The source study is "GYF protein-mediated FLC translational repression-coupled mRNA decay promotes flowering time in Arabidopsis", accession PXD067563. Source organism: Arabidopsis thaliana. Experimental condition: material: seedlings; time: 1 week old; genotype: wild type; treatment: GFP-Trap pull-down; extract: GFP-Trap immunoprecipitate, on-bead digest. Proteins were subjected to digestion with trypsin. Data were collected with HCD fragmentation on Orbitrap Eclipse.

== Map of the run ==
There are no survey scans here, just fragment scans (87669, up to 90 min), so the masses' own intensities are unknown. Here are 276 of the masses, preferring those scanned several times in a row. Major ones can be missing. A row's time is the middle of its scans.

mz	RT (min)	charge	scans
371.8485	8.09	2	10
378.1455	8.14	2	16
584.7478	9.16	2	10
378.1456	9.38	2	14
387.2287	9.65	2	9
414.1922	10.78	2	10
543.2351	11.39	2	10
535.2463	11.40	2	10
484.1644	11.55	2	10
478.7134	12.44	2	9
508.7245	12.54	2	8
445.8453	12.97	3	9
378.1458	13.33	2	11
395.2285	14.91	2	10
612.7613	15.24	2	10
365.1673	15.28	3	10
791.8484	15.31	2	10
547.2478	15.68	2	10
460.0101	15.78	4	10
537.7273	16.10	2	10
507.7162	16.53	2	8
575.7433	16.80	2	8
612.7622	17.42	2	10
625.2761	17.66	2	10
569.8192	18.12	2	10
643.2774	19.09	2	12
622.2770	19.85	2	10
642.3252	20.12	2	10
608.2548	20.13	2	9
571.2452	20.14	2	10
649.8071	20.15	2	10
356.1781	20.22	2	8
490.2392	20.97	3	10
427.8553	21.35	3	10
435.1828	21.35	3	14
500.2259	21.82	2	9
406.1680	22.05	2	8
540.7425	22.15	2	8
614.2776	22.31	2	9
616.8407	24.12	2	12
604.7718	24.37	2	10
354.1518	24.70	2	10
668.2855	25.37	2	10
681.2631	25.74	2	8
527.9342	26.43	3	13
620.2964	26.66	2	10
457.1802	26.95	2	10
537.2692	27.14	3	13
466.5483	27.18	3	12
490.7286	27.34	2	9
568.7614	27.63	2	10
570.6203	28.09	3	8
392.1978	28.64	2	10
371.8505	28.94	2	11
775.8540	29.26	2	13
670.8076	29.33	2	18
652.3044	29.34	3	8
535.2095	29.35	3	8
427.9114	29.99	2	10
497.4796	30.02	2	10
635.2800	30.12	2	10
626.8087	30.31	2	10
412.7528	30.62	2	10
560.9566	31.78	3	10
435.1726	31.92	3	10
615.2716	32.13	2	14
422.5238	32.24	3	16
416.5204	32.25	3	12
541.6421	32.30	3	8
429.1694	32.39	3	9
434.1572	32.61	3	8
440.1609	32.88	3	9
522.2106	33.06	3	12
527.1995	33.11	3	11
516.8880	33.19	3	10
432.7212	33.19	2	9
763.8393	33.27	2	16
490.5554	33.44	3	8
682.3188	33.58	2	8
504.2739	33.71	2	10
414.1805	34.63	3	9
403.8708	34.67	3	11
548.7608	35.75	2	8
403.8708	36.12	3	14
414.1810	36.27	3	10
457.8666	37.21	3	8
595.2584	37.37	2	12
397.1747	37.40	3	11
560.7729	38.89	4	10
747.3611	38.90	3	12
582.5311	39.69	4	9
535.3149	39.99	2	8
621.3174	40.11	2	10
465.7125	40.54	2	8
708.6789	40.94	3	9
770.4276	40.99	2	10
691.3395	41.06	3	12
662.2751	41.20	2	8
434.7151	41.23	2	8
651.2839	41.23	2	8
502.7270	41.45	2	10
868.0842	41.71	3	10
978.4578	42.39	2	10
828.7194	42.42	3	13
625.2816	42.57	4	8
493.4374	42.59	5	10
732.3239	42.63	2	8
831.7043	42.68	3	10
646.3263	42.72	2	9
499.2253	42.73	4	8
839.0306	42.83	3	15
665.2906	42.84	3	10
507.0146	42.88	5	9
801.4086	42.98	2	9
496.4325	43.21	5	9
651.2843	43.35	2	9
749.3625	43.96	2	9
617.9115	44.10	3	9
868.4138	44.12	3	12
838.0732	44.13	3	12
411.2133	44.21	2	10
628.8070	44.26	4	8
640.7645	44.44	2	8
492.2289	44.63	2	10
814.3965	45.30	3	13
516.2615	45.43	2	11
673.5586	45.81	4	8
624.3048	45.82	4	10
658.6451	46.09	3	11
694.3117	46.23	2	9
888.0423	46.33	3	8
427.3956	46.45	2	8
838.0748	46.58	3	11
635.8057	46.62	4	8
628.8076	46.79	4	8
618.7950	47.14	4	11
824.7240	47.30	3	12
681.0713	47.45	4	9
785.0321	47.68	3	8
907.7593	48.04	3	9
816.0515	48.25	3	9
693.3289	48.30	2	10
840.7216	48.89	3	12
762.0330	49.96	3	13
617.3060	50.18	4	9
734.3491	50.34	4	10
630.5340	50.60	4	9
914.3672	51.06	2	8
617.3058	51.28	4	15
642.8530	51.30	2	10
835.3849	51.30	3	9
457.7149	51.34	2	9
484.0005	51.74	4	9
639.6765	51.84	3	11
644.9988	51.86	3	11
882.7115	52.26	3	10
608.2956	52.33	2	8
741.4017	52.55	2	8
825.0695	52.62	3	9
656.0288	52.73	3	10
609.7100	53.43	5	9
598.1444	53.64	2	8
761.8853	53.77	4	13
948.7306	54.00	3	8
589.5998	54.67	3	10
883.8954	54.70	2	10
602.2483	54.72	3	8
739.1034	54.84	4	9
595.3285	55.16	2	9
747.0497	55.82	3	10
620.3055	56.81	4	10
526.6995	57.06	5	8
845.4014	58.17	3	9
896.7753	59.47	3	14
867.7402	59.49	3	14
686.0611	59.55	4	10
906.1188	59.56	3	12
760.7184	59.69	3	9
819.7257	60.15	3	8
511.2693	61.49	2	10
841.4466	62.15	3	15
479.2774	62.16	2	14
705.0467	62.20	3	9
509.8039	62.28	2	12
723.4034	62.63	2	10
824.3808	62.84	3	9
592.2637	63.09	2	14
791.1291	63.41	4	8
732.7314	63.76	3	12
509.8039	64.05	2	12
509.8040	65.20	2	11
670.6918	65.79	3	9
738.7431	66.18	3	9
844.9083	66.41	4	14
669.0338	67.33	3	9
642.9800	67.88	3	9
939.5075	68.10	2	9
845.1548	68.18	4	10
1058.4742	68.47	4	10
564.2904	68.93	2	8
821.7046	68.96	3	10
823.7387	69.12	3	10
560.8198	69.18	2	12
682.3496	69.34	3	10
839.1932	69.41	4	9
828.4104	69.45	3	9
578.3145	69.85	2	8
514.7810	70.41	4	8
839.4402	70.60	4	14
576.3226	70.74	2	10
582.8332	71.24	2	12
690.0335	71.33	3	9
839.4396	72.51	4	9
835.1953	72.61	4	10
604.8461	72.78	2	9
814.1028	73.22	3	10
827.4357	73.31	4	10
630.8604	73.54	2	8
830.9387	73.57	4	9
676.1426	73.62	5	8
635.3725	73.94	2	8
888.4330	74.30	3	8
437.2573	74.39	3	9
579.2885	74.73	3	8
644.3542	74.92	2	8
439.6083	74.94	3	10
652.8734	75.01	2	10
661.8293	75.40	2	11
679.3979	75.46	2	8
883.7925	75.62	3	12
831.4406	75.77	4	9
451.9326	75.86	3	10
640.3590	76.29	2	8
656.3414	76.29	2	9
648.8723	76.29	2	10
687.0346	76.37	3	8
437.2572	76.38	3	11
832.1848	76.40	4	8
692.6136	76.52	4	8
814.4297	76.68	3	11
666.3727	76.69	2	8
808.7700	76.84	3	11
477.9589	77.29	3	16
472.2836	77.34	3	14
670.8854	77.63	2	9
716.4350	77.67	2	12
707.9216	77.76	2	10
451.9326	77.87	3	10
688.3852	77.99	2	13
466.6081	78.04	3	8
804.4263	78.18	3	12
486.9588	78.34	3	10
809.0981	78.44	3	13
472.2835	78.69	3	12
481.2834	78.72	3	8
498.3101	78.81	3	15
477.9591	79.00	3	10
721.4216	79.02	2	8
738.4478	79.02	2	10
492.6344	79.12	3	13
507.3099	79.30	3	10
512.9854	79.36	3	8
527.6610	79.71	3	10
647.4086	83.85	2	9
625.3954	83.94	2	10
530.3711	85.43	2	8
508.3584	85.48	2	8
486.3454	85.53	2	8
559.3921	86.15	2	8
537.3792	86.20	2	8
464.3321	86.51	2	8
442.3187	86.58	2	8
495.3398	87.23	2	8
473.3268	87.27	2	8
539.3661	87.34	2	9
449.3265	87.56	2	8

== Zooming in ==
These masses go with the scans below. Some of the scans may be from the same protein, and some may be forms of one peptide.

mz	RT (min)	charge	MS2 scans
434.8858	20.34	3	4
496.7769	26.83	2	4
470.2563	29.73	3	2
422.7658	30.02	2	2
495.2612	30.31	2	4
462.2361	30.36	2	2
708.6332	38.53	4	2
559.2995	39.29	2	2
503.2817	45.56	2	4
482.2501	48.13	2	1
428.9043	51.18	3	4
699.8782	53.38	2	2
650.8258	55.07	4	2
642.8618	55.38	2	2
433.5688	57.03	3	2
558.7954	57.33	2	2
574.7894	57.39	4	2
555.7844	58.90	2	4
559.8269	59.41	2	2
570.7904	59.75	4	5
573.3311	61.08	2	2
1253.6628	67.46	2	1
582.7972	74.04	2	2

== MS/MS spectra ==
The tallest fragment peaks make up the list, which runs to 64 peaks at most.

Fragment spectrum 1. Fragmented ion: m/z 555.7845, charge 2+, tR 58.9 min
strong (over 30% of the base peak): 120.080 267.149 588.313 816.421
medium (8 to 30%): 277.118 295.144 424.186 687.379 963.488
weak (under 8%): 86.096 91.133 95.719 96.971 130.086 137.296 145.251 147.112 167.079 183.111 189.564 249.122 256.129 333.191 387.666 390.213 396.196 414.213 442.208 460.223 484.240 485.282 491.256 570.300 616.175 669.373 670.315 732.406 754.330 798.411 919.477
Match: FFEVPTGWK
Chance of being right: 99%
Source protein: Probable phosphoglucomutase, cytoplasmic 1 (At1g23190, O49299) (or a close relative)
Labelled peaks: {"120.080": "imm F", "130.086": "y1-NH3", "147.112": "y1", "249.122": "internal FE-CO", "256.129": "internal PTG", "267.149": "a2", "277.118": "internal FE", "295.144": "b2", "333.191": "y2", "390.213": "y3", "424.186": "b3", "442.208": "internal PTGW", "491.256": "y4", "570.300": "y5-H2O", "588.313": "y5", "669.373": "y6-H2O", "687.379": "y6", "798.411": "y7-H2O", "816.421": "y7", "963.488": "y8"}

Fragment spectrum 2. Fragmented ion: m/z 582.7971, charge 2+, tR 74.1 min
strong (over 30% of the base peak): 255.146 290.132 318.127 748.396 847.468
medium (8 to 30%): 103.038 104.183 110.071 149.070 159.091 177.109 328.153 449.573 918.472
Match: WMVPDLFTR
Chance of being right: 90%
Source protein: Metallo-beta-lactamase domain-containing protein (At4g33540, A0A5S9XYR1)
Labelled peaks: {"159.091": "imm W", "290.132": "a2", "318.127": "b2", "748.396": "y6", "847.468": "y7"}

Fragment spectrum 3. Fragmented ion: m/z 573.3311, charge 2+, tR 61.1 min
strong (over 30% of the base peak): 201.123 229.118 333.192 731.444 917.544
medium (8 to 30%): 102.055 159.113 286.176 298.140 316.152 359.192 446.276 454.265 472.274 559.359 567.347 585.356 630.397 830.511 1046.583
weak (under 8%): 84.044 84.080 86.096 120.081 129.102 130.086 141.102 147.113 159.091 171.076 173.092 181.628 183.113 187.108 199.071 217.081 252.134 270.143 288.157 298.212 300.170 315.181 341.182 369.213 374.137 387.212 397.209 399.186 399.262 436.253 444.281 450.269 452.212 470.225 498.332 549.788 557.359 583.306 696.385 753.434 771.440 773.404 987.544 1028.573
Match: VESVTALIWK
Chance of being right: 50%
Not ruled out: VESVTALLWK (prob. 50%)
Source protein: HSR201 like protein (At4g15390, Q0WLD8)
Labelled peaks (top candidate): {"84.044": "imm E-H2O", "84.080": "imm K-NH3", "86.096": "imm L/I", "102.055": "imm E", "129.102": "y1-H2O", "130.086": "y1-NH3", "147.113": "y1", "159.091": "imm W", "159.113": "internal SV-CO", "173.092": "internal TA", "187.108": "internal SV", "199.071": "internal ES-H2O", "201.123": "a2", "217.081": "internal ES", "229.118": "b2", "286.176": "internal TAL", "288.157": "a3", "298.140": "b3-H2O", "298.212": "internal ALI", "300.170": "internal IW", "315.181": "y2-H2O", "316.152": "b3", "333.192": "y2", "359.192": "internal SVTA", "397.209": "b4-H2O", "399.262": "internal TALI", "446.276": "y3", "450.269": "y8-H2O 2+", "559.359": "y4", "630.397": "y5", "731.444": "y6", "830.511": "y7", "917.544": "y8", "1028.573": "y9-H2O", "1046.583": "y9"}

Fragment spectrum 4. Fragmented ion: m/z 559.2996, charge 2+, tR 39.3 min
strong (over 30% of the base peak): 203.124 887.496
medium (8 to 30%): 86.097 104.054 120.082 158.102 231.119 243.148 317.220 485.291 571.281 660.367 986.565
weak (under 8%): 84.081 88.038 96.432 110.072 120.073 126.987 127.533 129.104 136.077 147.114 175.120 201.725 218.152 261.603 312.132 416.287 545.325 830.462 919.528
Match: MVGGIDEVVAK
Chance of being right: 99%
Source protein: ATP synthase subunit beta-1, mitochondrial (At5g08670, P83483) (or a close relative)
Labelled peaks: {"84.081": "imm K-NH3", "86.097": "imm L/I", "104.054": "imm M", "129.104": "y1-H2O", "147.114": "y1", "203.124": "a2", "218.152": "y2", "231.119": "b2", "317.220": "y3", "416.287": "y4", "545.325": "y5", "660.367": "y6", "830.462": "y8", "887.496": "y9", "986.565": "y10"}

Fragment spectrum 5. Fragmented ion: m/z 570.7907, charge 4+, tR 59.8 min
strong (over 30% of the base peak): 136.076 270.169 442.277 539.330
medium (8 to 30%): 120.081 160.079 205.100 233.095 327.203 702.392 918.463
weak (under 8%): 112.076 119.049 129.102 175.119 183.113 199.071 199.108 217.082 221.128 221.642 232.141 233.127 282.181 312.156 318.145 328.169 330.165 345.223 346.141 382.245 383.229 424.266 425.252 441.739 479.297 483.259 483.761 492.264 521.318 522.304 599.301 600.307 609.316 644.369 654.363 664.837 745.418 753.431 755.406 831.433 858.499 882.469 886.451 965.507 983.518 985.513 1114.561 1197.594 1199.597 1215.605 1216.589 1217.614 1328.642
Match: MTPTKPMVVETFSEYPPLGR
Chance of being right: 99%
Source protein: Elongation factor 1-alpha 1 (A1, P0DH99)
Labelled peaks: {"120.081": "imm F", "136.076": "imm Y", "175.119": "y1", "199.071": "internal SE-H2O", "199.108": "internal TP", "205.100": "a2", "217.082": "internal SE", "221.642": "y4 2+", "232.141": "y2", "233.095": "b2", "270.169": "y5 2+", "312.156": "internal VET-H2O", "327.203": "internal PTK", "328.169": "internal PMV", "330.165": "internal VET", "345.223": "y3", "424.266": "y4-H2O", "425.252": "y4-NH3", "442.277": "y4", "522.304": "y5-NH3", "539.330": "y5", "599.301": "b11-H2O 2+", "654.363": "internal PTKPMV", "702.392": "y6", "831.433": "y7", "886.451": "b8", "918.463": "y8", "985.513": "b9", "1114.561": "b10", "1197.594": "b11-H2O", "1215.605": "b11"}

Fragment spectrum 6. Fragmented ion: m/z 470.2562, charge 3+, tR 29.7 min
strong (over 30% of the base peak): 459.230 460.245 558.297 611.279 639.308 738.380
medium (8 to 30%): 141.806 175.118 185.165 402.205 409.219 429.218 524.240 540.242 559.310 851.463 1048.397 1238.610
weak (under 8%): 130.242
Match: STVHDVVLVGGST[Dehydrated]R
Chance of being right: 60%
Not ruled out: STVHDVVLVGGS[Dehydrated]TR (prob. 25%)
Source protein: Heat shock 70 kDa protein 1 (HSP70-1, P22953)
Labelled peaks (top candidate): {"175.118": "y1", "402.205": "y4", "459.230": "y5", "540.242": "b5", "558.297": "y6", "639.308": "b6", "738.380": "b7", "851.463": "b8"}

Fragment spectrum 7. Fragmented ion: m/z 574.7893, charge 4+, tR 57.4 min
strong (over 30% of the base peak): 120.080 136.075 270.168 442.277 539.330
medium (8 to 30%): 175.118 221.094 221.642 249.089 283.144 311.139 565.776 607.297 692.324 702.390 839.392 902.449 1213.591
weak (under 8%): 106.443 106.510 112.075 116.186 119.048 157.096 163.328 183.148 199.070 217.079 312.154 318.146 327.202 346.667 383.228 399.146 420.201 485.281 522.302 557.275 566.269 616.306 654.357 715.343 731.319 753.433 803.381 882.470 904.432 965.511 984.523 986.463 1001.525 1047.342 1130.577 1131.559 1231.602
Compared with scan 5, this peptide measures about 15.99 Da heavier. Shared peaks include scan 5's y1, y4, y4 2+, y5, y5 2+ and y6. Moved by the same mass: scan 5's b2 to 249.089, b8 to 902.449, b9 to 1001.525, b11 to 1231.602.
Match: M[Oxidation]TPTKPMVVETFSEYPPLGR
Chance of being right: 98%
Source protein: Elongation factor 1-alpha 1 (A1, P0DH99)
Labelled peaks: {"120.080": "imm F", "136.075": "imm Y", "175.118": "y1", "221.094": "a2", "221.642": "y4 2+", "249.089": "b2", "270.168": "y5 2+", "318.146": "a3", "327.202": "internal PTK", "442.277": "y4", "522.302": "y5-NH3", "539.330": "y5", "557.275": "b5-H2O", "565.776": "b10 2+", "607.297": "b11-H2O 2+", "616.306": "b11 2+", "702.390": "y6", "803.381": "b7", "902.449": "b8", "1001.525": "b9", "1213.591": "b11-H2O", "1231.602": "b11"}

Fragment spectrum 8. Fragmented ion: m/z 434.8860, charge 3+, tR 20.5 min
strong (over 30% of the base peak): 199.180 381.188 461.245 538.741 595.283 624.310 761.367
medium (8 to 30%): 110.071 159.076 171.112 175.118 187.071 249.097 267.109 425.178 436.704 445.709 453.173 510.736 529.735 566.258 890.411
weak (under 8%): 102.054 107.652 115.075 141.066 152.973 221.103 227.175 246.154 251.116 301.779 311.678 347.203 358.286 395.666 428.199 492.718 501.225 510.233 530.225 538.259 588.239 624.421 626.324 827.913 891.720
Match: ILGEEHYNTAR
Chance of being right: 99%
Source protein: ATP synthase subunit beta-1, mitochondrial (At5g08670, P83483) (or a close relative)
Labelled peaks: {"102.054": "imm E", "110.071": "imm H", "159.076": "internal GE-CO", "171.112": "internal LG", "175.118": "y1", "187.071": "internal GE", "199.180": "a2", "227.175": "b2", "246.154": "y2", "249.097": "internal EH-H2O", "267.109": "internal EH", "347.203": "y3", "381.188": "y6 2+", "436.704": "y7-H2O 2+", "445.709": "y7 2+", "453.173": "internal GEEH", "461.245": "y4", "501.225": "y8-H2O 2+", "510.233": "y8 2+", "529.735": "y9-H2O 2+", "530.225": "y9-NH3 2+", "538.741": "y9 2+", "595.283": "y10 2+", "624.310": "y5", "761.367": "y6", "890.411": "y7"}

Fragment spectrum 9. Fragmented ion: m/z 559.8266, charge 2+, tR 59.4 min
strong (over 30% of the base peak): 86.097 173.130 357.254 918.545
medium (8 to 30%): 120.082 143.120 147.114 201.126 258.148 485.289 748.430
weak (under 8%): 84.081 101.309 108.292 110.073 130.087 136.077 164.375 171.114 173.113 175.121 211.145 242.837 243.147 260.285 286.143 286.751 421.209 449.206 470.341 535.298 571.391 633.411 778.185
Match: SLGIDYIPLK
Chance of being right: 99%
Source protein: At5g19440 (At5g19440, Q29Q34)
Labelled peaks: {"84.081": "imm K-NH3", "86.097": "imm L/I", "130.087": "y1-NH3", "136.077": "imm Y", "143.120": "internal LG-CO", "147.114": "y1", "171.114": "internal LG", "173.130": "a2", "201.126": "b2", "211.145": "internal IP", "258.148": "b3", "286.143": "internal GID", "357.254": "y3", "449.206": "internal GIDY", "470.341": "y4", "633.411": "y5", "748.430": "y6", "918.545": "y8"}

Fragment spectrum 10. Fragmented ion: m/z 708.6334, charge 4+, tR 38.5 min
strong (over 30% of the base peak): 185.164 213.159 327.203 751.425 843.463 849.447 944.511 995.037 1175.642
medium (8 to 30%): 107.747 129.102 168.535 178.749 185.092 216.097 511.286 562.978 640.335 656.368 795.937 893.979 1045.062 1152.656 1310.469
Match: VLNTTTNVTTTPSPTKPTKPETFISR
Chance of being right: 90%
Source protein: Acetolactate synthase, chloroplastic (ALS, P17597)
Labelled peaks: {"185.092": "internal PS", "185.164": "a2", "213.159": "b2", "216.097": "internal NT", "327.203": "b3", "511.286": "b5-H2O", "751.425": "y13 2+", "843.463": "b8", "849.447": "y7", "893.979": "y16 2+", "944.511": "b9", "995.037": "y18 2+", "1175.642": "y10"}

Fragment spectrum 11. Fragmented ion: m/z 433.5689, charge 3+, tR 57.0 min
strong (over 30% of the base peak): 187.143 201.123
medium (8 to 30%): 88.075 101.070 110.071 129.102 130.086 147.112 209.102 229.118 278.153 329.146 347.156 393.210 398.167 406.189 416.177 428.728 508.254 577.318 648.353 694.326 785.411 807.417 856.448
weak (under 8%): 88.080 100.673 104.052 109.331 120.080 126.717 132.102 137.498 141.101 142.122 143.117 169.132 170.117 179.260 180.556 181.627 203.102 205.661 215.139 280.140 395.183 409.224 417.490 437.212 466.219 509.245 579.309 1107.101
Match: TIDIAHAWIMK
Chance of being right: 99%
Source protein: Putative transferase At1g60990, chloroplastic (At1g60990, Q681Y3)
Labelled peaks: {"104.052": "imm M", "110.071": "imm H", "129.102": "y1-H2O", "130.086": "y1-NH3", "147.112": "y1", "187.143": "a2", "201.123": "internal ID-CO", "209.102": "internal AH", "215.139": "b2", "229.118": "internal ID", "278.153": "y2", "280.140": "internal AHA", "393.210": "y6 2+", "395.183": "internal HAW", "428.728": "y7 2+", "437.212": "internal DIAH", "466.219": "internal AHAW", "577.318": "y4", "648.353": "y5", "785.411": "y6", "856.448": "y7"}

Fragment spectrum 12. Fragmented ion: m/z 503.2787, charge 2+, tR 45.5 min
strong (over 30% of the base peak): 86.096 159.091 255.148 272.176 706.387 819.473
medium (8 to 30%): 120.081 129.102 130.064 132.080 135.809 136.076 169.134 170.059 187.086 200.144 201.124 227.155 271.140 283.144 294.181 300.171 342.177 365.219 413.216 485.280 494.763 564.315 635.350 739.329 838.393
Match: WLAAGAAAFK
Chance of being right: 99%
Source protein: Vacuolar protein sorting-associated protein 35A (VPS35A, Q7X659)
Labelled peaks: {"86.096": "imm L/I", "120.081": "imm F", "129.102": "y1-H2O", "159.091": "imm W", "271.140": "internal AAGA", "272.176": "a2", "294.181": "y2", "300.171": "b2", "365.219": "y3", "494.763": "p-NH3 2+", "564.315": "y6", "635.350": "y7", "706.387": "y8", "819.473": "y9"}

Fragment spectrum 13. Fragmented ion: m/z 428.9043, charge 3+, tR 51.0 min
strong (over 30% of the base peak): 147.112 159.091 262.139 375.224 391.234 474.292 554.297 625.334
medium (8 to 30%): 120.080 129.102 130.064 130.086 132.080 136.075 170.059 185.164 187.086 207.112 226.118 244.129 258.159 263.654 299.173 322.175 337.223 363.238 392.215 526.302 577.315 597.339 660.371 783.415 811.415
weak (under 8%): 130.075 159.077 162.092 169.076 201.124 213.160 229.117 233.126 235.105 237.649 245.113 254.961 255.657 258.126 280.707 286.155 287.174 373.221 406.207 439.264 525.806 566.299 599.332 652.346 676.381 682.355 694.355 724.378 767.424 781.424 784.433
Match: SFK[Dimethyl]YAWVLDK
Chance of being right: 90%
Source protein: Elongation factor 1-alpha 1 (A1, P0DH99)
Labelled peaks: {"120.080": "imm F", "129.102": "y1-H2O", "130.086": "y1-NH3", "136.075": "imm Y", "147.112": "y1", "159.091": "imm W", "185.164": "internal VL-CO", "201.124": "internal LD-CO", "207.112": "a2", "213.160": "internal VL", "229.117": "internal LD", "235.105": "b2", "237.649": "y4 2+", "244.129": "y2-H2O", "245.113": "y2-NH3", "258.159": "internal WV-CO", "262.139": "y2", "286.155": "internal WV", "322.175": "y5-NH3 2+", "363.238": "a3", "373.221": "b3-H2O", "375.224": "y3", "391.234": "b3", "406.207": "b6 2+", "474.292": "y4", "525.806": "y8 2+", "526.302": "a4", "554.297": "b4", "577.315": "internal K[Dimethyl]YAW", "597.339": "a5", "599.332": "y9 2+", "625.334": "b5", "660.371": "y5", "783.415": "a6", "811.415": "b6"}

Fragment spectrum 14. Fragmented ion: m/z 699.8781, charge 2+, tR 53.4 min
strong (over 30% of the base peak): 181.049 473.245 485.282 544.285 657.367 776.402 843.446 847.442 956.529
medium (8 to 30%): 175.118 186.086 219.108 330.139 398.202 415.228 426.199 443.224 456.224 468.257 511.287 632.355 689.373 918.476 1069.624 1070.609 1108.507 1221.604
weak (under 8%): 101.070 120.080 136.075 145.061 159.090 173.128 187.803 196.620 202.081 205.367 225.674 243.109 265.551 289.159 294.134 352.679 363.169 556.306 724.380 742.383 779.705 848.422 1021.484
Match: SGGQLIWIAPSGGR
Chance of being right: 99%
Source protein: Glycerol-3-phosphate acyltransferase, chloroplastic (ATS1, Q43307)
Labelled peaks: {"101.070": "imm Q", "145.061": "b2", "159.090": "imm W", "175.118": "y1", "186.086": "internal GQ", "202.081": "b3", "243.109": "internal GGQ", "289.159": "y3", "330.139": "b4", "415.228": "a5", "426.199": "b5-NH3", "443.224": "b5", "456.224": "y5-NH3", "468.257": "internal WIAP", "473.245": "y5", "544.285": "y6", "556.306": "b6", "657.367": "y7", "724.380": "b7-H2O", "742.383": "b7", "843.446": "y8", "956.529": "y9", "1069.624": "y10"}

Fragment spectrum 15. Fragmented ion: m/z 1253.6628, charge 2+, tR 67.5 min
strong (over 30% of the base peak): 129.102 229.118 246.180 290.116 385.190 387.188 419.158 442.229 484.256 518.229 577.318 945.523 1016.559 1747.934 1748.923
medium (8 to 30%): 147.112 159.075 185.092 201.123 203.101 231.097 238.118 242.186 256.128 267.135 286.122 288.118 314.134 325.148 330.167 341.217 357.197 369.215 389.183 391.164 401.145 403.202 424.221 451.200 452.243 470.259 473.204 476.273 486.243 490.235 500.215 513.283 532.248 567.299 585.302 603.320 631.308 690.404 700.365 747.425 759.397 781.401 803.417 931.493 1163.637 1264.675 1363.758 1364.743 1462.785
Match: VETGMIKPGMVVTFAPTGLTTEVK
Chance of being right: 99%
Source protein: Elongation factor 1-alpha 1 (A1, P0DH99)
Labelled peaks: {"129.102": "y1-H2O", "147.112": "y1", "201.123": "a2", "229.118": "b2", "238.118": "internal PTG-H2O", "246.180": "y2", "256.128": "internal PTG", "286.122": "internal PGM", "288.118": "internal ETG", "290.116": "internal TGM", "330.167": "b3", "369.215": "internal PTGL", "385.190": "internal PGMV", "387.188": "b4", "403.202": "internal TGMI", "419.158": "internal ETGM", "470.259": "internal PTGLT", "476.273": "y4", "484.256": "internal PGMVV", "490.235": "a5", "500.215": "b5-H2O", "518.229": "b5", "577.318": "y5", "585.302": "internal PGMVVT", "603.320": "a6", "631.308": "b6", "690.404": "y6", "747.425": "y7", "759.397": "b7", "781.401": "b15 2+", "945.523": "y9", "1016.559": "y10", "1163.637": "y11", "1264.675": "y12", "1363.758": "y13", "1747.934": "y17", "1748.923": "y17 iso1"}

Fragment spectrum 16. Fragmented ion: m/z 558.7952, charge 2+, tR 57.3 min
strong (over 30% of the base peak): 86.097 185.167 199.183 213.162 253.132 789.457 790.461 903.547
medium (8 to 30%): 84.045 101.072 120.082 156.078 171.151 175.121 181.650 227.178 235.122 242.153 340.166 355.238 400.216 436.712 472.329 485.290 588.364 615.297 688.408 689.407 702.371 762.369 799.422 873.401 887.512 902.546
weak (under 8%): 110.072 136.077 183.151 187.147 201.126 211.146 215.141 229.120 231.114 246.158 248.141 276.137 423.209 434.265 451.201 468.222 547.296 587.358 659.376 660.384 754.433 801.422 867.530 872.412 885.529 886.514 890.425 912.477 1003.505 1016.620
Match: LLQFFQSPH
Chance of being right: 99%
Source protein: Transportin-1 (TRN1, Q8H0U4)
Labelled peaks: {"84.045": "imm Q-NH3", "86.097": "imm L/I", "101.072": "imm Q", "110.072": "imm H", "120.082": "imm F", "156.078": "y1", "199.183": "a2", "227.178": "b2", "235.122": "y2-H2O", "253.132": "y2", "340.166": "y3", "355.238": "b3", "423.209": "internal QFF", "436.712": "y7-H2O 2+", "451.201": "y4-NH3", "468.222": "y4", "615.297": "y5", "762.369": "y6", "872.412": "y7-H2O", "873.401": "y7-NH3", "890.425": "y7", "1003.505": "y8"}

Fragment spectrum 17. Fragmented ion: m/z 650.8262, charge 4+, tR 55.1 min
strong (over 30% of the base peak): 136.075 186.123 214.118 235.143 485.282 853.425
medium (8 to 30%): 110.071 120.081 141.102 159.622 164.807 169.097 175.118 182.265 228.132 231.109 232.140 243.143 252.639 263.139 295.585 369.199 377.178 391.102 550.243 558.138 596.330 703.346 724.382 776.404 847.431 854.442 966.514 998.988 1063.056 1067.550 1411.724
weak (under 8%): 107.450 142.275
Match: NVYVQFSSHQELTTIEQNIHGR
Chance of being right: 99%
Source protein: Polypyrimidine tract-binding protein homolog 3 (At1g43190, Q6ICX4)
Labelled peaks: {"110.071": "imm H", "120.081": "imm F", "136.075": "imm Y", "175.118": "y1", "186.123": "a2", "214.118": "b2", "228.132": "internal VQ", "232.140": "y2", "235.143": "internal VY-CO", "263.139": "internal VY", "369.199": "y3", "377.178": "b3", "596.330": "y5", "724.382": "y6", "853.425": "y7", "966.514": "y8", "998.988": "y17 2+", "1067.550": "y9"}

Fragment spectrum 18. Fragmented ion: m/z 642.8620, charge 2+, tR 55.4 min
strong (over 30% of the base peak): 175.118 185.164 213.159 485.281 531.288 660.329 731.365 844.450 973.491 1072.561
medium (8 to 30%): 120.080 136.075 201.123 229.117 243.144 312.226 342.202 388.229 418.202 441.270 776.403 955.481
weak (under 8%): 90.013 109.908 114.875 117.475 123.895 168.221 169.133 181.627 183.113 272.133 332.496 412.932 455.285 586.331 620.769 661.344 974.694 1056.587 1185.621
Match: VLVELAELQDR
Chance of being right: 99%
Source protein: T-complex protein 1 subunit alpha (CCT1, P28769)
Labelled peaks: {"175.118": "y1", "185.164": "a2", "201.123": "internal VE-CO", "213.159": "b2", "229.117": "internal VE", "272.133": "y2-H2O", "312.226": "b3", "342.202": "internal LVE", "418.202": "y3", "441.270": "b4", "455.285": "internal LVEL", "531.288": "y4", "660.329": "y5", "731.365": "y6", "844.450": "y7", "955.481": "y8-H2O", "973.491": "y8", "1072.561": "y9"}

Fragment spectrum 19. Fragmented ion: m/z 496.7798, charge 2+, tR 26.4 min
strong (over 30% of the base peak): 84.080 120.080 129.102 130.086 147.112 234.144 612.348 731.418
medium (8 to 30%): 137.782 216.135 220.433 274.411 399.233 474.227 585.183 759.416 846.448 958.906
Match: RLEVNFSK
Chance of being right: 80%
Source protein: Polypyrimidine tract-binding protein homolog 3 (At1g43190, Q6ICX4), if the peptide is right
Labelled peaks: {"84.080": "imm K-NH3", "120.080": "imm F", "129.102": "y1-H2O", "130.086": "y1-NH3", "147.112": "y1", "216.135": "y2-H2O", "234.144": "y2", "399.233": "b3", "612.348": "b5", "731.418": "a6", "759.416": "b6", "846.448": "b7"}

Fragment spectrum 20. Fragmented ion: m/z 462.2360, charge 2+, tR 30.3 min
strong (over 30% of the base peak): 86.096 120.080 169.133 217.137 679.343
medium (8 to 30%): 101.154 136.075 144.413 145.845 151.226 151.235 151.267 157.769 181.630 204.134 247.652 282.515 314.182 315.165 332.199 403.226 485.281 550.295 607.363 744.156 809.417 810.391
Match: LMEFAQGK
Chance of being right: 99%
Source protein: Histone deacetylase 5 (HDA5, Q8RX28)
Labelled peaks: {"86.096": "imm L/I", "120.080": "imm F", "204.134": "y2", "217.137": "a2", "314.182": "y3-H2O", "315.165": "y3-NH3", "332.199": "y3", "403.226": "y4", "550.295": "y5", "679.343": "y6", "810.391": "y7"}

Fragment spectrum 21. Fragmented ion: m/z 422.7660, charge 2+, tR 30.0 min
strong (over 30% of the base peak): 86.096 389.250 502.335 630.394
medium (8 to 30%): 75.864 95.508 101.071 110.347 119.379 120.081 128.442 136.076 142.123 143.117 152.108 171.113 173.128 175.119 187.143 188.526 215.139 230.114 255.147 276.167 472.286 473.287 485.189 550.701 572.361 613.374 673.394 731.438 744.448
Match: LTQLLTR
Chance of being right: 50%
Not ruled out: ITQLITR (prob. 50%)
Source protein: Protein MULTIPOLAR SPINDLE 1 (MPS1, F4KDF5) (or a close relative)
Labelled peaks (top candidate): {"86.096": "imm L/I", "101.071": "imm Q", "175.119": "y1", "187.143": "a2", "215.139": "b2", "230.114": "internal TQ", "276.167": "y2", "389.250": "y3", "502.335": "y4", "630.394": "y5", "731.438": "y6"}

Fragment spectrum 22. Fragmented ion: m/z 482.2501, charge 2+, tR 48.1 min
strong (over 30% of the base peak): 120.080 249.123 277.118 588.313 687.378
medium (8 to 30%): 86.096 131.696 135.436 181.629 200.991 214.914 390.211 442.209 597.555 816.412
Against scan 1, this peptide measures about 147.07 Da lighter. Shared peaks include that scan's y3, y5, y6 and y7. Moved by the same mass: scan 1's b3 to 277.118 (b2 here).
Match: FEVPTGWK
Chance of being right: 99%
Source protein: Probable phosphoglucomutase, cytoplasmic 1 (At1g23190, O49299) (or a close relative)
Labelled peaks: {"120.080": "imm F", "249.123": "a2", "277.118": "b2", "390.211": "y3", "442.209": "internal PTGW", "588.313": "y5", "687.378": "y6", "816.412": "y7"}

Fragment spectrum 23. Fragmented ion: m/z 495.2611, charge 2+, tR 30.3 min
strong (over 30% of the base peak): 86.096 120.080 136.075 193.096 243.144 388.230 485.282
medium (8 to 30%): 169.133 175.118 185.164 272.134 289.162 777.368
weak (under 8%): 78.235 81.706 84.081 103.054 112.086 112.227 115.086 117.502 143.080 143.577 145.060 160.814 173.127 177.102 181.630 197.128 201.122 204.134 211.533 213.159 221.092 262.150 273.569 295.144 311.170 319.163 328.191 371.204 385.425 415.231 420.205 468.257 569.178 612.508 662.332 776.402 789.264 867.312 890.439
Match: VLDELTDGK
Chance of being right: 90%
Source protein: Acetolactate synthase, chloroplastic (ALS, P17597)
Labelled peaks: {"84.081": "imm K-NH3", "86.096": "imm L/I", "185.164": "a2", "204.134": "y2", "213.159": "b2", "319.163": "y3", "328.191": "b3", "420.205": "y4", "662.332": "y6", "777.368": "y7", "890.439": "y8"}

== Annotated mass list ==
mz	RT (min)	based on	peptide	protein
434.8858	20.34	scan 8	ILGEEHYNTAR	At5g08670 (or a close relative)
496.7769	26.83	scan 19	RLEVNFSK (uncertain)	At1g43190, if the peptide is right
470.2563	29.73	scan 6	STVHDVVLVGGST[Dehydrated]R (site uncertain)	HSP70-1
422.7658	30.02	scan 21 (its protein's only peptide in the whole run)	LTQLLTR (I or L uncertain)	MPS1 (or a close relative) (rests on one peptide)
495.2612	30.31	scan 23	VLDELTDGK	ALS
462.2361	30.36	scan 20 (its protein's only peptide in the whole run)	LMEFAQGK	HDA5 (rests on one peptide)
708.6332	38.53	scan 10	VLNTTTNVTTTPSPTKPTKPETFISR	ALS
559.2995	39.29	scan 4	MVGGIDEVVAK	At5g08670 (or a close relative)
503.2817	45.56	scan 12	WLAAGAAAFK	VPS35A
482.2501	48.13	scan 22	FEVPTGWK	At1g23190 (or a close relative)
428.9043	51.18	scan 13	SFK[Dimethyl]YAWVLDK	A1
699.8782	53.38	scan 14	SGGQLIWIAPSGGR	ATS1
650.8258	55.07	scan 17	NVYVQFSSHQELTTIEQNIHGR	At1g43190
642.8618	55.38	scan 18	VLVELAELQDR	CCT1
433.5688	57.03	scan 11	TIDIAHAWIMK	At1g60990
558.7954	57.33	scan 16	LLQFFQSPH	TRN1
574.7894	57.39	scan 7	M[Oxidation]TPTKPMVVETFSEYPPLGR	A1
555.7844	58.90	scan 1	FFEVPTGWK	At1g23190 (or a close relative)
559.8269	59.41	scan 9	SLGIDYIPLK	At5g19440 (Q29Q34)
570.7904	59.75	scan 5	MTPTKPMVVETFSEYPPLGR	A1
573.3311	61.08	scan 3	VESVTALIWK (I or L uncertain)	HSR201 like protein (Q0WLD8)
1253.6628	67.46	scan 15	VETGMIKPGMVVTFAPTGLTTEVK	A1
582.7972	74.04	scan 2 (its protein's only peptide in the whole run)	WMVPDLFTR	Metallo-beta-lactamase domain-containing protein (A0A5S9XYR1) (rests on one peptide)

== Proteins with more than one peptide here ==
- Scans 1 and 22: 2 peptides of Probable phosphoglucomutase, cytoplasmic 1 (At1g23190, O49299). These scans cover residues 362-370 of its 583 residues. Each could also come from a close relative.
- Scans 4 and 8: 2 peptides of ATP synthase subunit beta-1, mitochondrial (At5g08670, P83483). These scans cover residues 439-449 and 536-546 of its 556 residues. Each could also come from a close relative.
- Scans 5, 7, 13 and 15: 3 peptides of Elongation factor 1-alpha 1 (A1, P0DH99). These scans cover residues 53-62, 255-278 and 392-411 of its 449 residues.
- Scans 10 and 23: 2 peptides of Acetolactate synthase, chloroplastic (ALS, P17597). These scans cover residues 65-90 and 470-478 of its 670 residues.